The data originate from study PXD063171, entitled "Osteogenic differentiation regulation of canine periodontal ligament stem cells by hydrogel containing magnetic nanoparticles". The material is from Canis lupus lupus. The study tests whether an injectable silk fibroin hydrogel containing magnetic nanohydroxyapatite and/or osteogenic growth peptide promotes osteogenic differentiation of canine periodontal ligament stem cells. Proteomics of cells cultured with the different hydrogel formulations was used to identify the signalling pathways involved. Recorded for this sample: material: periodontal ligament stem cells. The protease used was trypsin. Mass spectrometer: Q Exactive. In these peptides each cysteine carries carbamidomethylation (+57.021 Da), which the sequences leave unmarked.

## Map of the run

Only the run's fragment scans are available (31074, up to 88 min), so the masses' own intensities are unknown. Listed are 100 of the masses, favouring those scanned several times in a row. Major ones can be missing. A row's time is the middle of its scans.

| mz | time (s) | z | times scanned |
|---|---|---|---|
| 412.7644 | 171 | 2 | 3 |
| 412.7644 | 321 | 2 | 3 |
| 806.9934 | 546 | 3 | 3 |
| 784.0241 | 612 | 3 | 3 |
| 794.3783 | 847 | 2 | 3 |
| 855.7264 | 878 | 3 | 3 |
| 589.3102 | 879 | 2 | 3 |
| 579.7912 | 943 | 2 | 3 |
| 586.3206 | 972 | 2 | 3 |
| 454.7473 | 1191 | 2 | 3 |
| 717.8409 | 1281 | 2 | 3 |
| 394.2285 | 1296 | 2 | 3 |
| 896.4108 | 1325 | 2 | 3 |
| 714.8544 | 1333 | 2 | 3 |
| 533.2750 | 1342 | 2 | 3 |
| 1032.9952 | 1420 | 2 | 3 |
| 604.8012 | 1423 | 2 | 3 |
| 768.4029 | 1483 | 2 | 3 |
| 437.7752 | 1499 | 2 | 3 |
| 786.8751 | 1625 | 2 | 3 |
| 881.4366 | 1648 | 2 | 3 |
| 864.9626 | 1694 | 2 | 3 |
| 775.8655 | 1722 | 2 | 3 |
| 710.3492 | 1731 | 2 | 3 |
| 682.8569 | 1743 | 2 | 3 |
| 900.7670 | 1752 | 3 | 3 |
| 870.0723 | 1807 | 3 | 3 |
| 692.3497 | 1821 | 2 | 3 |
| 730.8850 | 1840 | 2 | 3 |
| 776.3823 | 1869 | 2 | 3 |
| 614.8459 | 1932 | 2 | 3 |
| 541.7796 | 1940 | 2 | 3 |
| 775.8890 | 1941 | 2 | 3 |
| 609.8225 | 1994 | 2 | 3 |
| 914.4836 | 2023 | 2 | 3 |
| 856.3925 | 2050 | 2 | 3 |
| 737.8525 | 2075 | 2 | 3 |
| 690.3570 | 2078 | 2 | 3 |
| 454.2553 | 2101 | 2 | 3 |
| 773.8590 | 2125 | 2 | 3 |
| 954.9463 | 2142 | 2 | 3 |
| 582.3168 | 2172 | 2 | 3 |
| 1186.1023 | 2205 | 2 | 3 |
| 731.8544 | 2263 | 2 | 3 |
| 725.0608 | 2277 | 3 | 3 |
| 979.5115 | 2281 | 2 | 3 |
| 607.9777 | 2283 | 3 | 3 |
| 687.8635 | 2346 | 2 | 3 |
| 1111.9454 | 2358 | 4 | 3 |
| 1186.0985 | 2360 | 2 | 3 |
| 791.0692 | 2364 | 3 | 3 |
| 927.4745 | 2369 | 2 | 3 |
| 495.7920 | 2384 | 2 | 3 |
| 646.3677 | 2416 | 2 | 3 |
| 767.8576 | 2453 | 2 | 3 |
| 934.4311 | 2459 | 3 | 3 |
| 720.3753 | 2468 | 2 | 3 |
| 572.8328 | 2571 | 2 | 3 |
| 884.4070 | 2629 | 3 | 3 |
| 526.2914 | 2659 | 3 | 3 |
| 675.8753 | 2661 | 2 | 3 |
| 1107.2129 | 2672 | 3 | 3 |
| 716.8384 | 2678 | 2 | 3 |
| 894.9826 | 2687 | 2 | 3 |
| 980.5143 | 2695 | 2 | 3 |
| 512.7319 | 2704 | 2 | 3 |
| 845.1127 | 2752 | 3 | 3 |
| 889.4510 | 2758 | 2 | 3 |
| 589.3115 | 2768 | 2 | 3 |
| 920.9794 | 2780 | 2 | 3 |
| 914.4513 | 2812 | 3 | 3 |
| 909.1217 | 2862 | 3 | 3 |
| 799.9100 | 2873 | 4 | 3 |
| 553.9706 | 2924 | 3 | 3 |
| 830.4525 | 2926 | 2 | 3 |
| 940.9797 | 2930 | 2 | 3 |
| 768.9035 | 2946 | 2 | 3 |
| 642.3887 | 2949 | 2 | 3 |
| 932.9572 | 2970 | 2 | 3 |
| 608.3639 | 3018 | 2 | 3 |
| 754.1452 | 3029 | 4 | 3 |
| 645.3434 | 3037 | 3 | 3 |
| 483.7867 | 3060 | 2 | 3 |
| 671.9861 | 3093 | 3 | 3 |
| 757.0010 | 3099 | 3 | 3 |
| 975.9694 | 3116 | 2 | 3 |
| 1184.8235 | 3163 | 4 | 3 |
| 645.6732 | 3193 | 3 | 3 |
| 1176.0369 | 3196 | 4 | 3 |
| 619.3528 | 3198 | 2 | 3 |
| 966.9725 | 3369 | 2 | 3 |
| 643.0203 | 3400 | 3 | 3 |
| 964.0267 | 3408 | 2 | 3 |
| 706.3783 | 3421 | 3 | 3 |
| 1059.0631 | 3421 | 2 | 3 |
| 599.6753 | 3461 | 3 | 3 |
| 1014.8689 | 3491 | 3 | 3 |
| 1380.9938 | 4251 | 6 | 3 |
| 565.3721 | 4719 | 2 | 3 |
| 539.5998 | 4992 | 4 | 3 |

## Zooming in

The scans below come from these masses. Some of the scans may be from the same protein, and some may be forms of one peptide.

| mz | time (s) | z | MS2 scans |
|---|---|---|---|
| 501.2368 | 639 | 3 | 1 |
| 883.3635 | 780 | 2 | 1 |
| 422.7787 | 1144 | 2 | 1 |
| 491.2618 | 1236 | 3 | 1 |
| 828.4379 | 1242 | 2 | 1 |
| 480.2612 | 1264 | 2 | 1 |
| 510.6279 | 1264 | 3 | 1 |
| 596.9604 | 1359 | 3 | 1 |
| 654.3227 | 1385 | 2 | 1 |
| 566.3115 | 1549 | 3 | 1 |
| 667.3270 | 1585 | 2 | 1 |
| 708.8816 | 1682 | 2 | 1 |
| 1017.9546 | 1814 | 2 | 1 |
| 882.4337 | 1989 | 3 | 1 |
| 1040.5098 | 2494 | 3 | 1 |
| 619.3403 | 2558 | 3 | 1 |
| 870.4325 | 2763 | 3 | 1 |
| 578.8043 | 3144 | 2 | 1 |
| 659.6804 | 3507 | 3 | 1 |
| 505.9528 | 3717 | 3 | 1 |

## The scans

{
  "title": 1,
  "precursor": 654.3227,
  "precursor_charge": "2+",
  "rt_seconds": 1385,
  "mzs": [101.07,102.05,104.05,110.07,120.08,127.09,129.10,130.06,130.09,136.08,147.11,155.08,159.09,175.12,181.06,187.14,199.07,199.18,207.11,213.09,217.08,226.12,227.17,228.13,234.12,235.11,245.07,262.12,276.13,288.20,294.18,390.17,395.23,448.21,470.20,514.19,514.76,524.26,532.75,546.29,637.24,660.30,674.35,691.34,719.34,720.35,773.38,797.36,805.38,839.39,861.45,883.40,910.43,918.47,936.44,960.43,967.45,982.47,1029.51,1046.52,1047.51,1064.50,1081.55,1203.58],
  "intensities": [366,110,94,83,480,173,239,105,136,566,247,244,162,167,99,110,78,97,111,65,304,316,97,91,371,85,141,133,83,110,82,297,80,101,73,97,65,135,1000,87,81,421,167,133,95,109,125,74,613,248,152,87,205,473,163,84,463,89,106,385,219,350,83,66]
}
Fragment annotation:
101.07: imm(Q)
102.05: imm(E)
104.05: imm(M)
120.08: imm(F)
175.12: y1
234.12: a2
262.12: b2
288.20: y2
390.17: b3
514.76: y8-H2O^2+
546.29: y4
674.35: y5
805.38: y6
918.47: y7
1029.51: y8-NH3
1046.52: y8
Suggested sequence: NFQIMQEELR
Match probability: 99%
Likely interfering peptide: DEPGAWEETFK, 2+, precursor 654.79. Ions: y1 147.11, b2 245.07, y2 294.18, y3 395.23, y6 839.39, y7 910.43, y8 967.45, y9 1064.50

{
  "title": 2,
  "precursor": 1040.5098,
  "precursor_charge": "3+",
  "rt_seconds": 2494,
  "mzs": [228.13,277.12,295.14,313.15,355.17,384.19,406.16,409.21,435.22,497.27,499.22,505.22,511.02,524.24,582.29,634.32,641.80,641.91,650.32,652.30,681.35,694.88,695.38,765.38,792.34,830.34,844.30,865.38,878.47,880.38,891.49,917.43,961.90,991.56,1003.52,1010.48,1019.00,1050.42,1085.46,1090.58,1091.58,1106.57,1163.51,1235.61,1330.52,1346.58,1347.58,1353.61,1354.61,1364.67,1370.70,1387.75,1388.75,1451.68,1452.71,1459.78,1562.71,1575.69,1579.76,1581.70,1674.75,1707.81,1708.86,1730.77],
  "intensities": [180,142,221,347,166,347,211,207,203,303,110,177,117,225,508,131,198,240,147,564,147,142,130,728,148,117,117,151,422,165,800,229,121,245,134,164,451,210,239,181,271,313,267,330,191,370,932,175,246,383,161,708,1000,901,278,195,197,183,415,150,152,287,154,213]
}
Fragment annotation:
435.22: y4
582.29: y5
681.35: y6
830.34: b8
891.49: y8
1090.58: y10
1091.58: y10 isotope
1346.58: b13
1347.58: b13 isotope
1370.70: y13-NH3
1387.75: y13
1388.75: y13 isotope
Suggested sequence: TPSSVENDSSNLDPSQAPSLAQPLVFSNSK with an M+3 precursor
Match probability: 90%

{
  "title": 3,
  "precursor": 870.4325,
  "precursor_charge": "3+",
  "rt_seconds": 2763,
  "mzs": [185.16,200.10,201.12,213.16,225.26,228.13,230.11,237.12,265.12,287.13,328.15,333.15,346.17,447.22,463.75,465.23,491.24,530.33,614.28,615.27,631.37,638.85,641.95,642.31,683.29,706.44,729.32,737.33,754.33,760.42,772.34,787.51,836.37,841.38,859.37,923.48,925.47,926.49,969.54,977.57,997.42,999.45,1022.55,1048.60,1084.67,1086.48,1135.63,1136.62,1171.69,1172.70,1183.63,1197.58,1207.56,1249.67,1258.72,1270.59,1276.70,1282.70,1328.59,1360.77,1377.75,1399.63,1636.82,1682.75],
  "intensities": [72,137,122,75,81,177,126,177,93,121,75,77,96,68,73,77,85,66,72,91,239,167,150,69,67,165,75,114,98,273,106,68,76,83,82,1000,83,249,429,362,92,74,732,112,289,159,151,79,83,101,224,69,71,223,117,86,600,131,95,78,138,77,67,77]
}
Fragment annotation:
200.10: b2
287.13: b3
328.15: int. PET
530.33: y4
614.28: b6
631.37: y5
683.29: b7-H2O
754.33: b8-H2O
760.42: y6
772.34: b8
841.38: b9-H2O
859.37: b9
923.48: y7
1022.55: y8
1135.63: y9
1249.67: y10
1377.75: y11
1636.82: y14
Suggested sequence: QASPETSASLDGSQNLVYETELLR with an M+1 precursor
Match probability: 98%

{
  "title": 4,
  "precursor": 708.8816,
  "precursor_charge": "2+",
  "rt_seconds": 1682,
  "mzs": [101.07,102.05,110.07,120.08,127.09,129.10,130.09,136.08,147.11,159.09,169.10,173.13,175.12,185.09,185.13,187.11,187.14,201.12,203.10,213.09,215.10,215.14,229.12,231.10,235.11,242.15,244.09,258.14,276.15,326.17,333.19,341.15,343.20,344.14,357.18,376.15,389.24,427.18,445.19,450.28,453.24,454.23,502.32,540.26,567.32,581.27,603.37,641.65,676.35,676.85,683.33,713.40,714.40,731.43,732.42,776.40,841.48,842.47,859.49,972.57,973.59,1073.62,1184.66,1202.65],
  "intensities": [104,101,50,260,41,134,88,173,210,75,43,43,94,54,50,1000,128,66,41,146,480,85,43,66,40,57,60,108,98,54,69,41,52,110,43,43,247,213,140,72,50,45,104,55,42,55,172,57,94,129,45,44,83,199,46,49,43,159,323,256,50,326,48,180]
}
Fragment annotation:
101.07: imm(Q)
102.05: imm(E)
129.10: y1-H2O
130.09: y1-NH3
147.11: y1
187.11: a2
187.14: int. TL-CO
201.12: int. VE-CO
203.10: int. ET-CO
213.09: int. ET-H2O
215.10: b2
215.14: int. TL
229.12: int. VE
231.10: int. ET
242.15: int. LQ
258.14: y2-H2O
276.15: y2
343.20: int. TLQ
344.14: b3
389.24: y3
427.18: b4-H2O
445.19: b4
502.32: y4
540.26: b5-H2O
603.37: y5
714.40: y6-NH3
731.43: y6
841.48: y7-H2O
842.47: y7-NH3
859.49: y7
972.57: y8
1073.62: y9
1184.66: y10-H2O
1202.65: y10
Suggested sequence: DVETLQQTILEK
Match probability: 99%

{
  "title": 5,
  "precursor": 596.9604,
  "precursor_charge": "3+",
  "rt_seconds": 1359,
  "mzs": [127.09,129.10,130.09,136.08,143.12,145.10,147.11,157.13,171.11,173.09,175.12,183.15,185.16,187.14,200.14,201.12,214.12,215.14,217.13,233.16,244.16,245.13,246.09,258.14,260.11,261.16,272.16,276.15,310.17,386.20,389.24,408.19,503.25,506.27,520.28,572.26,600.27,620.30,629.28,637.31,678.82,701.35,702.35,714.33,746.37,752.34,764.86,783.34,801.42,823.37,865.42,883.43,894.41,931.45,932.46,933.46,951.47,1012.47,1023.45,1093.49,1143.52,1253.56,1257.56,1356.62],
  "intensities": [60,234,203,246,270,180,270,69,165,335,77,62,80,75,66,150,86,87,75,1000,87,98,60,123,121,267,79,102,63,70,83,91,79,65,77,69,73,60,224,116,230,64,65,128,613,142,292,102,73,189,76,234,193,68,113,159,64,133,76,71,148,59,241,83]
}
Fragment annotation:
129.10: y1-H2O
130.09: y1-NH3
143.12: int. AV-CO
145.10: int. TA-CO
147.11: y1
171.11: int. AV
173.09: int. TA
187.14: int. LT-CO
214.12: int. VN
215.14: int. LT
233.16: a2
246.09: int. NM
258.14: y2-H2O
261.16: b2
272.16: int. TAV
276.15: y2
386.20: int. TAVN
389.24: y3
503.25: y4-NH3
520.28: y4
572.26: y9^2+
600.27: int. PEMLE
629.28: y10^2+
678.82: y11^2+
714.33: y12^2+
746.37: y6
764.86: y13^2+
865.42: y7-H2O
883.43: y7
1012.47: y8
1143.52: y9
1257.56: y10
1356.62: y11
Suggested sequence: FLTAVNMEHPEMLEK
Match probability: 99%

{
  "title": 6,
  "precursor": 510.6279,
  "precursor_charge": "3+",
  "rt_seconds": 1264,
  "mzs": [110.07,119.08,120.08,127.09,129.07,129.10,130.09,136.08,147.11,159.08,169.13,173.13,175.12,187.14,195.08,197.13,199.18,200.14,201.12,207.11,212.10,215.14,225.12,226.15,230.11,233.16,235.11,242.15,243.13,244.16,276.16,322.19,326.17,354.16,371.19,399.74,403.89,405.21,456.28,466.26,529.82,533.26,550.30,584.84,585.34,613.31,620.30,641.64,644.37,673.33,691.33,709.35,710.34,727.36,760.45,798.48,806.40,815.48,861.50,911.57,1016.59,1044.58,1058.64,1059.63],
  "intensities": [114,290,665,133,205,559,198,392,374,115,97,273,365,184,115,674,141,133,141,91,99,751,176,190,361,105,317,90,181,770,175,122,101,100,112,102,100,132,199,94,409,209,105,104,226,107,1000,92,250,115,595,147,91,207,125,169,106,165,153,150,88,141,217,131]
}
Fragment annotation:
120.08: imm(F)
129.10: y1-H2O
130.09: y1-NH3
147.11: y1
215.14: a2
225.12: b2-H2O
226.15: y2-H2O
243.13: b2
244.16: y2
326.17: b3-H2O
399.74: y7^2+
456.28: y8^2+
529.82: y9^2+
584.84: y10-H2O^2+
585.34: y10-NH3^2+
644.37: y11^2+
798.48: y7
911.57: y8
1058.64: y9
Suggested sequence: EITQFLSRPTLPK
Match probability: 99%

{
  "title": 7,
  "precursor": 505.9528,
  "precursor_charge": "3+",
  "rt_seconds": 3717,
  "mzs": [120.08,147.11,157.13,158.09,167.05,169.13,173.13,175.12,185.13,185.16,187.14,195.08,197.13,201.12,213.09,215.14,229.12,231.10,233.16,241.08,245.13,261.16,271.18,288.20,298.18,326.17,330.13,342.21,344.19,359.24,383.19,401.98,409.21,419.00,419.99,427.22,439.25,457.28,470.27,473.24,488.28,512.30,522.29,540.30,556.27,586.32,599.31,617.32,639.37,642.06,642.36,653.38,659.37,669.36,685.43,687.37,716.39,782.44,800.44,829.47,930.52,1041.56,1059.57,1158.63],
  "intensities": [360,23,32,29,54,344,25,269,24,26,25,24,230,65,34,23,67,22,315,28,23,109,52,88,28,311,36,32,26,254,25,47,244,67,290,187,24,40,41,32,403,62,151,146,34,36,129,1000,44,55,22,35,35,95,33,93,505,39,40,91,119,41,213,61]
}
Fragment annotation:
120.08: imm(F)
157.13: int. AI-CO
158.09: y1-NH3
169.13: int. PV-CO
175.12: y1
185.13: int. AI
187.14: int. TL-CO
197.13: int. PV
201.12: int. VE-CO
213.09: int. ET-H2O
215.14: int. TL
229.12: int. VE
231.10: int. ET
233.16: a2
245.13: int. FP
261.16: b2
271.18: y2-NH3
288.20: y2
326.17: int. PVE
330.13: int. EEA
342.21: y3-NH3
359.24: y3
427.22: int. PVET
457.28: b4
470.27: y4-H2O
473.24: int. FPVE
488.28: y4
540.30: int. PVETL
586.32: b5
599.31: y5-H2O
617.32: y5
639.37: int. PVETLV
659.37: a6
669.36: b6-H2O
687.37: b6
716.39: y6
782.44: b7-H2O
800.44: b7
829.47: y7
930.52: y8
1041.56: y9-H2O
1059.57: y9
1158.63: y10
Suggested sequence: IFPVETLVEEAIR
Match probability: 99%

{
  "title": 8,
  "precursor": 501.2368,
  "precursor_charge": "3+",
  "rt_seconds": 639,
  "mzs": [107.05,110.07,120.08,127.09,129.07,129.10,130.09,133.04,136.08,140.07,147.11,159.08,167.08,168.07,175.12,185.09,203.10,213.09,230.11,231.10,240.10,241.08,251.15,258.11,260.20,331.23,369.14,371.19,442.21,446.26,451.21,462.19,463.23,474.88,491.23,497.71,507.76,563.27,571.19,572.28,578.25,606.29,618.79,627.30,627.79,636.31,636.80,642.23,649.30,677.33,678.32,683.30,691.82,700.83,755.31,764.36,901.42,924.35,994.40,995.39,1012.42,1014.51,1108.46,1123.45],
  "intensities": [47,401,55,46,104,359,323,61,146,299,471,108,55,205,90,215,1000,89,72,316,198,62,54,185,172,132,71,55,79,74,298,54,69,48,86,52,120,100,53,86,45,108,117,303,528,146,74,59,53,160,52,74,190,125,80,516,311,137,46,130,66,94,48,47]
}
Fragment annotation:
110.07: imm(H)
129.10: y1-H2O
130.09: y1-NH3
133.04: imm(C(cam))
147.11: y1
159.08: int. SA
203.10: a2
213.09: b2-H2O
230.11: int. EQ-CO
231.10: b2
240.10: int. EQ-H2O
251.15: int. LH
258.11: int. EQ
260.20: y2
331.23: y3
371.19: int. QEL
442.21: y8-H2O^2+
446.26: y4
451.21: y8^2+
507.76: y9^2+
563.27: y10-H2O^2+
572.28: y10^2+
606.29: y5
627.30: y11-H2O^2+
627.79: y11-NH3^2+
636.31: y11^2+
677.33: y6
691.82: y12-H2O^2+
700.83: y12^2+
764.36: y7
901.42: y8
1014.51: y9
Suggested sequence: TEQELHSACDALK
Match probability: 99%

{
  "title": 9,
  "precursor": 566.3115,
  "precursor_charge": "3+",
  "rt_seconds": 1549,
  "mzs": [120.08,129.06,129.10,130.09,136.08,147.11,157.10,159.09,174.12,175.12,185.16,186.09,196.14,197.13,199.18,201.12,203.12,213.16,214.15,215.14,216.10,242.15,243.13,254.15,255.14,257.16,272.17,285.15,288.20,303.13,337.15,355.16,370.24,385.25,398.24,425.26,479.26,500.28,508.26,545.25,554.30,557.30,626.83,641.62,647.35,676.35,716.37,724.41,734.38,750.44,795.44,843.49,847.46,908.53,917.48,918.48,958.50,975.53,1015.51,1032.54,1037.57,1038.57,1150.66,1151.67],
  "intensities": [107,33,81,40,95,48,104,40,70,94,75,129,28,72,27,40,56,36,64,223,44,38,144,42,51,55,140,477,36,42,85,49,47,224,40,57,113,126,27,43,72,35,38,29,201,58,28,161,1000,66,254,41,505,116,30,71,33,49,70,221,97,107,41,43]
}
Fragment annotation:
175.12: y1
215.14: a2
242.15: int. IAG
243.13: b2
288.20: y2
303.13: int. SSQ
425.26: y3
545.25: b5
554.30: y4
724.41: y6
795.44: y7
908.53: y8
1037.57: y9
1038.57: y9 isotope
1150.66: y10
1151.67: y10 isotope
Suggested sequence: LESSQLEIAGLEHLR with an M+2 precursor
Match probability: 99%

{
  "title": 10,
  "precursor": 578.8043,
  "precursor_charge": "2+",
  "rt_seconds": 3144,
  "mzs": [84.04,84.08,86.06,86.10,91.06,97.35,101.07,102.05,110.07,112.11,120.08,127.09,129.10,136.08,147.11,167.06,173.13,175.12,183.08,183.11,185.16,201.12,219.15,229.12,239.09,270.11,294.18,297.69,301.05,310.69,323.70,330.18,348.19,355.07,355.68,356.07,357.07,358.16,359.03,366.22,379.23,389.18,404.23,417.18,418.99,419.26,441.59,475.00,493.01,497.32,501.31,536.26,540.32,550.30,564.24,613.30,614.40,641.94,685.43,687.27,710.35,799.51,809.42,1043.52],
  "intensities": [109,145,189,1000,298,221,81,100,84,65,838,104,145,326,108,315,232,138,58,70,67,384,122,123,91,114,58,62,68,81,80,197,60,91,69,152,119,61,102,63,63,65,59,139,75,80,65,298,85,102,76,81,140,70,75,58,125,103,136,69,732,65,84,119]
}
Fragment annotation:
84.08: imm(K-NH3)
86.10: imm(L/I)
120.08: imm(F)
129.10: y1-H2O
147.11: y1
173.13: a2
183.11: b2-H2O
201.12: b2
270.11: int. PGD
294.18: y2
330.18: b3-H2O
348.19: b3
355.68: y6^2+
417.18: int. PGDF
564.24: int. PGDFF
613.30: y5
710.35: y6
809.42: y7
1043.52: y9
Suggested sequence: ISFVPGDFFK
Match probability: 99%

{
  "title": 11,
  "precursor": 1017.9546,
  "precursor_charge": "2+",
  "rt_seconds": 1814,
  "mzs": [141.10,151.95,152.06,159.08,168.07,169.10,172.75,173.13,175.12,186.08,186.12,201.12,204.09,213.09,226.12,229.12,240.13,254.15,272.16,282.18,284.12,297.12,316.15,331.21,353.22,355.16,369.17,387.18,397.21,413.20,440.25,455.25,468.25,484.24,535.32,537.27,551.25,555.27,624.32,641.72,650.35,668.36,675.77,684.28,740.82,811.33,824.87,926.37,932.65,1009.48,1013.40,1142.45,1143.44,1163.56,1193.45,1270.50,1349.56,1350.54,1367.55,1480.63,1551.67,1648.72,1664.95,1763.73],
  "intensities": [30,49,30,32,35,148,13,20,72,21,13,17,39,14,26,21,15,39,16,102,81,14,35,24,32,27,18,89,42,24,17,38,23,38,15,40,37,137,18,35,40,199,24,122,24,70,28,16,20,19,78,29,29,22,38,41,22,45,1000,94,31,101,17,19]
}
Fragment annotation:
141.10: int. PA-CO
159.08: b2
169.10: int. PA
173.13: int. SL-CO
175.12: y1
201.12: int. SL
213.09: int. DP
226.12: int. PQ
229.12: int. LD
254.15: b3-H2O
272.16: b3
282.18: int. PAL
284.12: int. DPA
316.15: int. SLD
355.16: int. PQE
369.17: b4-H2O
387.18: b4
397.21: int. LDPA
413.20: int. SLDP
468.25: int. LPQE
484.24: b5
537.27: b6-H2O
551.25: y4
555.27: b6
650.35: b7-H2O
668.36: b7
675.77: y11-NH3^2+
684.28: y11^2+
740.82: y12^2+
811.33: y6
824.87: y14^2+
926.37: y7
1013.40: y8
1142.45: y9
1270.50: y10
1349.56: y11-H2O
1350.54: y11-NH3
1367.55: y11
1480.63: y12
1551.67: y13
1648.72: y14
1763.73: y15
Suggested sequence: ASLDPALPQESDMEFNDR
Match probability: 99%

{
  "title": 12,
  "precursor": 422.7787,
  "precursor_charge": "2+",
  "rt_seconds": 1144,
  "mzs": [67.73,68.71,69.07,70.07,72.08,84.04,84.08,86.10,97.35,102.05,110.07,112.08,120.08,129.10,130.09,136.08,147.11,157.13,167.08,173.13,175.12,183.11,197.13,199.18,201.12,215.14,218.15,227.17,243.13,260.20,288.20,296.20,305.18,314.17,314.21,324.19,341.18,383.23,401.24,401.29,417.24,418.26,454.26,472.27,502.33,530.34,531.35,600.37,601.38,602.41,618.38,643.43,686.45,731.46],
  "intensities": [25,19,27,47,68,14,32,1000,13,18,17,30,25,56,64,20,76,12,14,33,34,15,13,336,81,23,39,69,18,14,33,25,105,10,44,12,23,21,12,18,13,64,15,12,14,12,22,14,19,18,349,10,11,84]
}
Fragment annotation:
84.08: imm(K-NH3)
86.10: imm(L/I)
129.10: y1-H2O
130.09: y1-NH3
147.11: y1
199.18: a2
201.12: y2-NH3
218.15: y2
227.17: b2
296.20: b3-H2O
305.18: y3
314.21: b3
401.24: y4-NH3
418.26: y4
531.35: y5
600.37: y6-H2O
618.38: y6
731.46: y7
Suggested sequence: IISLLSAK
Match probability: 99%

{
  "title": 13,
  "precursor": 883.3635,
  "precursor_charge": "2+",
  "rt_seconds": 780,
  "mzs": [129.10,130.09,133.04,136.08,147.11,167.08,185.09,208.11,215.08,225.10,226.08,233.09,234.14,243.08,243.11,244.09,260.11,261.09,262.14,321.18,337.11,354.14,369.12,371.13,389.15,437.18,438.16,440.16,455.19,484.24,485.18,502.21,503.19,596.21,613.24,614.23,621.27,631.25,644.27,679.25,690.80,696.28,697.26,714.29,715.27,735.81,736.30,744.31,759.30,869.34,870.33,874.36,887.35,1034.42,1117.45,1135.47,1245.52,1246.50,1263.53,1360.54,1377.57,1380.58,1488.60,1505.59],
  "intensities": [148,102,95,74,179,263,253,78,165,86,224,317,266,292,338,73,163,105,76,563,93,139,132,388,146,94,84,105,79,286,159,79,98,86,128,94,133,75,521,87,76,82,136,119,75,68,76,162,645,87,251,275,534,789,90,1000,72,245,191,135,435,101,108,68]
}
Fragment annotation:
129.10: y1-H2O
130.09: y1-NH3
133.04: imm(C(cam))
136.08: imm(Y)
147.11: y1
233.09: a2
234.14: y2
243.08: b2-H2O
243.11: int. QN
244.09: int. QD
260.11: int. MQ
261.09: b2
321.18: y3
371.13: b3-H2O
389.15: b3
484.24: y4
485.18: b4-H2O
502.21: int. MQNQ
503.19: b4
613.24: b5-H2O
614.23: b5-NH3
631.25: b5
644.27: y5
714.29: b6-H2O
715.27: b6-NH3
744.31: y12-H2O^2+
759.30: y6
869.34: y7-H2O
870.33: y7-NH3
874.36: p-H2O^2+
887.35: y7
1034.42: y8
1117.45: y9-H2O
1135.47: y9
1245.52: y10-H2O
1246.50: y10-NH3
1263.53: y10
1360.54: y11-NH3
1377.57: y11
1488.60: y12-NH3
Suggested sequence: EMQNQTFQDCYSSK
Match probability: 99%

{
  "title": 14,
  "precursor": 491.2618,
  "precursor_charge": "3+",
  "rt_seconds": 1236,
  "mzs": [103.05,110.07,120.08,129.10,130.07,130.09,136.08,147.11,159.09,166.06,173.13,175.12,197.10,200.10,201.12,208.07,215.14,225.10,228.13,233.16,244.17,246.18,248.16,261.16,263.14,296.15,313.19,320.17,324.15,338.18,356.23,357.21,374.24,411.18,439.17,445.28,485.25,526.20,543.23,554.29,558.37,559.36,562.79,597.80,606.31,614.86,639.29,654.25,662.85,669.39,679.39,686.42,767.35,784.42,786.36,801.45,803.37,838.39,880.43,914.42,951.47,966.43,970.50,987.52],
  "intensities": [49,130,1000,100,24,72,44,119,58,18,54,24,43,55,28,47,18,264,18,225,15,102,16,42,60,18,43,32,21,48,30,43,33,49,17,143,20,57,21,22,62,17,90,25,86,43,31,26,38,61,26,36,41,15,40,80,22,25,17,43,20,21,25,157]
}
Fragment annotation:
110.07: imm(H)
120.08: imm(F)
129.10: y1-H2O
130.09: y1-NH3
147.11: y1
159.09: imm(W)
173.13: int. LS-CO
197.10: int. SH-CO
200.10: int. AQ
201.12: int. LS
225.10: int. SH
228.13: int. QV
233.16: a2
246.18: y2
261.16: b2
296.15: int. HW-CO
313.19: int. QLA
320.17: int. LSH-H2O
324.15: int. HW
338.18: int. LSH
356.23: y3-H2O
357.21: y3-NH3
374.24: y3
411.18: int. SHW
439.17: int. HWD
445.28: y4
485.25: b4
526.20: int. SHWD
554.29: y9-NH3^2+
558.37: y5
562.79: y9^2+
597.80: y10-NH3^2+
606.31: y10^2+
662.85: y11^2+
669.39: y6-NH3
686.42: y6
784.42: y7-NH3
786.36: b6
801.45: y7
914.42: b7
970.50: y8-NH3
987.52: y8
Suggested sequence: FLSHWDQLAQVK
Match probability: 99%

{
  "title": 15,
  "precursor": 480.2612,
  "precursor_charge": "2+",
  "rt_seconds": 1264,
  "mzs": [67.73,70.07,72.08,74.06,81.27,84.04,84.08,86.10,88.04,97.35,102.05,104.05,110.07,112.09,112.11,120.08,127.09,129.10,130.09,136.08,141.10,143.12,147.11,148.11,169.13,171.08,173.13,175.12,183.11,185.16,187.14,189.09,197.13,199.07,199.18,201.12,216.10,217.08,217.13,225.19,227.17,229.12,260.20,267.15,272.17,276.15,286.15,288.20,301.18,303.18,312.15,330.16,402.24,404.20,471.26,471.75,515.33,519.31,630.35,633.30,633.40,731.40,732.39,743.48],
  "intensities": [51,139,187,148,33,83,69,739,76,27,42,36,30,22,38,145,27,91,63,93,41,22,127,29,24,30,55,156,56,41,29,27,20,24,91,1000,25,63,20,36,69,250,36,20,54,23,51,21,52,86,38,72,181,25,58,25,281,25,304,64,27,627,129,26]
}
Fragment annotation:
72.08: imm(V)
74.06: imm(T)
84.04: imm(Q-NH3)
86.10: imm(L/I)
88.04: a1
112.09: imm(R-NH3)
175.12: y1
189.09: int. TD-CO
199.07: int. TD-H2O
201.12: a2
217.08: int. TD
229.12: b2
286.15: y2-NH3
303.18: y2
312.15: b3-H2O
330.16: b3
402.24: y3
471.26: p-H2O^2+
471.75: p-NH3^2+
515.33: y4
630.35: y5
731.40: y6
Suggested sequence: DLTDLVQR
Match probability: 99%

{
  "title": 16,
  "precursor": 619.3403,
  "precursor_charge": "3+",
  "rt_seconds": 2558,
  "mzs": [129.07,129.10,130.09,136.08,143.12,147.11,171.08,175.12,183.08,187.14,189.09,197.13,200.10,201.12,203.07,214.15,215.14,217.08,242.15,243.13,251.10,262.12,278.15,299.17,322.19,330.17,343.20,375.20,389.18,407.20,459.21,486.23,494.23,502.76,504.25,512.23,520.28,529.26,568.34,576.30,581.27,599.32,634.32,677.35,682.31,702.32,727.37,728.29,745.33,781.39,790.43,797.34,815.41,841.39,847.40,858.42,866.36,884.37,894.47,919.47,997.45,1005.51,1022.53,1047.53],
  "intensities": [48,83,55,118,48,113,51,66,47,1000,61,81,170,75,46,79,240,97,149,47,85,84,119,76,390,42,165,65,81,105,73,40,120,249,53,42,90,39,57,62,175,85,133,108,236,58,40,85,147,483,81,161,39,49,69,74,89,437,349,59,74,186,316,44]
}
Fragment annotation:
129.10: y1-H2O
130.09: y1-NH3
147.11: y1
183.08: b2-NH3
200.10: b2
299.17: b3
568.34: b6
576.30: y5
677.35: y6
790.43: y7
919.47: y8
1047.53: y9
Suggested sequence: AQVVGLLQQELTTAEQK
Match probability: 90%

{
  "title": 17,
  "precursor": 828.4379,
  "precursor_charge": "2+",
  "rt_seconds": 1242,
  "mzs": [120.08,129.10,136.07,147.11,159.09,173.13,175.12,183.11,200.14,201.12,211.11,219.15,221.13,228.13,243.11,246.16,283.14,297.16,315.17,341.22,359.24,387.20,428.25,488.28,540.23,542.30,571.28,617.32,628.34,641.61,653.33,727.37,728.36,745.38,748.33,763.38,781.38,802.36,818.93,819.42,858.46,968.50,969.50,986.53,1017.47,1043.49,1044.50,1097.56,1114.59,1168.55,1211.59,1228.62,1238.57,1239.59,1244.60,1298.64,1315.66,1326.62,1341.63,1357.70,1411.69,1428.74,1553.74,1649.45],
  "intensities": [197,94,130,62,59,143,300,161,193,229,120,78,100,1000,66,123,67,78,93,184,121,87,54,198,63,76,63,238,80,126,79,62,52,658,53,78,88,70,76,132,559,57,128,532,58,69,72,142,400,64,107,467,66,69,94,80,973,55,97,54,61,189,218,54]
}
Fragment annotation:
173.13: int. LS-CO
175.12: y1
183.11: int. LS-H2O
200.14: a2
201.12: int. LS
211.11: b2-NH3
228.13: b2
243.11: int. NQ
246.16: y2
297.16: int. NLS-H2O
315.17: int. NLS
341.22: b3
359.24: y3
428.25: b4
488.28: y4
542.30: b5
617.32: y5
653.33: b6-NH3
727.37: y6-H2O
728.36: y6-NH3
745.38: y6
763.38: y13-NH3^2+
781.38: b7-NH3
819.42: p-H2O^2+
858.46: y7
969.50: y8-NH3
986.53: y8
1097.56: y9-NH3
1114.59: y9
1211.59: y10-NH3
1228.62: y10
1315.66: y11
1428.74: y12
Suggested sequence: INLSNQQIQEELAR
Match probability: 99%

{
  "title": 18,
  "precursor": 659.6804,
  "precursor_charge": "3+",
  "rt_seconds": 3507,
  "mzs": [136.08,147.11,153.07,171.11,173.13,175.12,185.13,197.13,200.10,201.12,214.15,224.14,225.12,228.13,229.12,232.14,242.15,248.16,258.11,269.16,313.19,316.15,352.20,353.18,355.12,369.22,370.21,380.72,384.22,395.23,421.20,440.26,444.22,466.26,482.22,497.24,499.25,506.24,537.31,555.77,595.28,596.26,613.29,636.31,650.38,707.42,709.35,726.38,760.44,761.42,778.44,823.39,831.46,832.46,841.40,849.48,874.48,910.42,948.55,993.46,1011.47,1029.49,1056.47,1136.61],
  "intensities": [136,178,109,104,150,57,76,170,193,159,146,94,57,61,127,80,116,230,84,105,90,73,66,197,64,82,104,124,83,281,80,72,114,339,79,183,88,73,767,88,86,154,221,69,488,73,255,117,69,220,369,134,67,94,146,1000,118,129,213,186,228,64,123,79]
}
Fragment annotation:
147.11: y1
171.11: int. VA
173.13: int. TV-CO
185.13: int. LA
200.10: int. AQ
201.12: int. TV
214.15: a2
224.14: b2-H2O
225.12: b2-NH3
228.13: int. NL
229.12: int. LD
242.15: b2
248.16: y2
258.11: int. QE
313.19: int. AQL
316.15: int. LDS
352.20: b3-H2O
353.18: b3-NH3
370.21: b3
380.72: y7-H2O^2+
384.22: int. AQLA
395.23: y3
466.26: y4
482.22: b4-NH3
499.25: b4
537.31: y5
595.28: b5-H2O
596.26: b5-NH3
613.29: b5
650.38: y6
709.35: b6-NH3
726.38: b6
760.44: y7-H2O
761.42: y7-NH3
778.44: y7
823.39: b7-H2O
832.46: y8-NH3
841.40: b7
849.48: y8
910.42: b8-H2O
948.55: y9
1011.47: b9-H2O
1029.49: b9
Suggested sequence: QLQENLDSTVAQLAAFTK
Match probability: 99%

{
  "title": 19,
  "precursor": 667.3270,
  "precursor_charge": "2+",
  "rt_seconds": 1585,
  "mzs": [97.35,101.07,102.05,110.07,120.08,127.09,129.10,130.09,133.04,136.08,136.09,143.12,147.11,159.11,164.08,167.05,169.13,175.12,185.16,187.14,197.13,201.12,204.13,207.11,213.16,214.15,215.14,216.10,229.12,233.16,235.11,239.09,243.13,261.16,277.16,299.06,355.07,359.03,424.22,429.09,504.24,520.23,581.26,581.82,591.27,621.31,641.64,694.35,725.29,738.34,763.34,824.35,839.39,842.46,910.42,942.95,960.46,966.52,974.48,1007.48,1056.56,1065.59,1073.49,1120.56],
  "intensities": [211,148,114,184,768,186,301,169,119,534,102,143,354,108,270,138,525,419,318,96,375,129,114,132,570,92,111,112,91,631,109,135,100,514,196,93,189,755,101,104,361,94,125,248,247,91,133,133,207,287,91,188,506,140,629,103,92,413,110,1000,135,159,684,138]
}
Fragment annotation:
102.05: imm(E)
120.08: imm(F)
136.08: imm(Y)
175.12: y1
233.16: a2
261.16: b2
424.22: b3
520.23: y4
591.27: y5
738.34: y6
839.39: y7
910.42: y8
1073.49: y9
Suggested sequence: LFYATFATEDR
Match probability: 99%

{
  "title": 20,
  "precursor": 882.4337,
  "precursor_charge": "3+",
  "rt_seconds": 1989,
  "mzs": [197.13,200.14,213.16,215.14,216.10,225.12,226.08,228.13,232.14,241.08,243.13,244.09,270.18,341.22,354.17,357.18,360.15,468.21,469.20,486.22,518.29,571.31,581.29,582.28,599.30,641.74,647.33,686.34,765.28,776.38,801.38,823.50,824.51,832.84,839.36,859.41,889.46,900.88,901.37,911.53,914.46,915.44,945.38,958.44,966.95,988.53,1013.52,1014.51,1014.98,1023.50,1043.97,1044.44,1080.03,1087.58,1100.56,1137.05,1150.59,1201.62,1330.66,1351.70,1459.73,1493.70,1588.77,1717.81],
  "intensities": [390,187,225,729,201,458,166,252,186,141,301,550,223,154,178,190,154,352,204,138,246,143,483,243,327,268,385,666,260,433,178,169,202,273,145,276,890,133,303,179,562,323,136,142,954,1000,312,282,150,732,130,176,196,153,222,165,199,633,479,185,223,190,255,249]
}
Fragment annotation:
200.14: int. NL-CO
213.16: int. VL
215.14: a2
216.10: int. SQ
225.12: b2-H2O
226.08: int. EN-H2O
228.13: int. NL
243.13: b2
244.09: int. EN
341.22: int. NLL
354.17: b3-H2O
357.18: int. LEN
468.21: b4-H2O
469.20: b4-NH3
486.22: b4
518.29: y4
571.31: a5
581.29: b5-H2O
582.28: b5-NH3
599.30: b5
647.33: y5
776.38: y6
859.41: y14^2+
889.46: y7
958.44: y16-NH3^2+
966.95: y16^2+
988.53: y8
1014.51: y17-H2O^2+
1014.98: y17-NH3^2+
1023.50: y17^2+
1080.03: y18^2+
1087.58: y9
1137.05: y19^2+
1330.66: y11
1459.73: y12
1588.77: y13
1717.81: y14
Suggested sequence: ELENLLSQEEEENVVLEEENKK with an M+1 precursor
Match probability: 99%

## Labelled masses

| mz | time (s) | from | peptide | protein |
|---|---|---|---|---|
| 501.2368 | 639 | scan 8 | TEQELHSACDALK | GOLGB1 |
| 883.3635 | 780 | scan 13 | EMQNQTFQDCYSSK | ECHS1 |
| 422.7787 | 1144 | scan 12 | IISLLSAK | GOLGB1 |
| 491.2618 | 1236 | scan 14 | FLSHWDQLAQVK | ECHS1 |
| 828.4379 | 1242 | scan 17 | INLSNQQIQEELAR | GOLGB1 |
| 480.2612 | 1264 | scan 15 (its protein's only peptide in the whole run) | DLTDLVQR | FUT8 (rests on one peptide) |
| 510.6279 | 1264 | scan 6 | EITQFLSRPTLPK | GOLGB1 |
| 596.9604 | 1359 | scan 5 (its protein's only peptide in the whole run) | FLTAVNMEHPEMLEK | GSTK1 (rests on one peptide) |
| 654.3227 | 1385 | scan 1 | NFQIMQEELR | GOLGB1 |
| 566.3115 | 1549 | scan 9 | LESSQLEIAGLEHLR with an M+2 precursor | GOLGB1 |
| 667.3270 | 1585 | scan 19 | LFYATFATEDR | ECHS1 |
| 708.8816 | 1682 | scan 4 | DVETLQQTILEK | GOLGB1 |
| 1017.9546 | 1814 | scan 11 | ASLDPALPQESDMEFNDR | GOLGB1 |
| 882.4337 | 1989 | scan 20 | ELENLLSQEEEENVVLEEENKK with an M+1 precursor | GOLGB1 |
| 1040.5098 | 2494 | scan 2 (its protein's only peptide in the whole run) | TPSSVENDSSNLDPSQAPSLAQPLVFSNSK with an M+3 precursor | UBAP2L (rests on one peptide) |
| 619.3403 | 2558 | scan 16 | AQVVGLLQQELTTAEQK | GOLGB1 |
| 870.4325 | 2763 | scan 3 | QASPETSASLDGSQNLVYETELLR with an M+1 precursor | GOLGB1 |
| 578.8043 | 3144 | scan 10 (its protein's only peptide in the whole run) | ISFVPGDFFK | ASMTL (rests on one peptide) |
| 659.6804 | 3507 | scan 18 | QLQENLDSTVAQLAAFTK | GOLGB1 |
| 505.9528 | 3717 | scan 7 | IFPVETLVEEAIR | ECHS1 |

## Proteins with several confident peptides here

- Scans 1, 3, 4, 6, 8, 9, 11, 12, 16, 17, 18 and 20: 12 peptides of Golgin B1 (GOLGB1, A0A8I3P7Z4). These scans cover residues 27-44, 279-295, 394-406, 440-452, 898-909, 1382-1396, 1902-1915, 2183-2200, 2392-2399, 2420-2441, 2938-2947 and 3016-3039 of its 3267 residues.
- Scans 7, 13, 14 and 19: 4 peptides of Enoyl-CoA hydratase, mitochondrial (ECHS1, A0A8P0SI67). These scans cover residues 488-513, 598-610 and 648-658 of its 676 residues.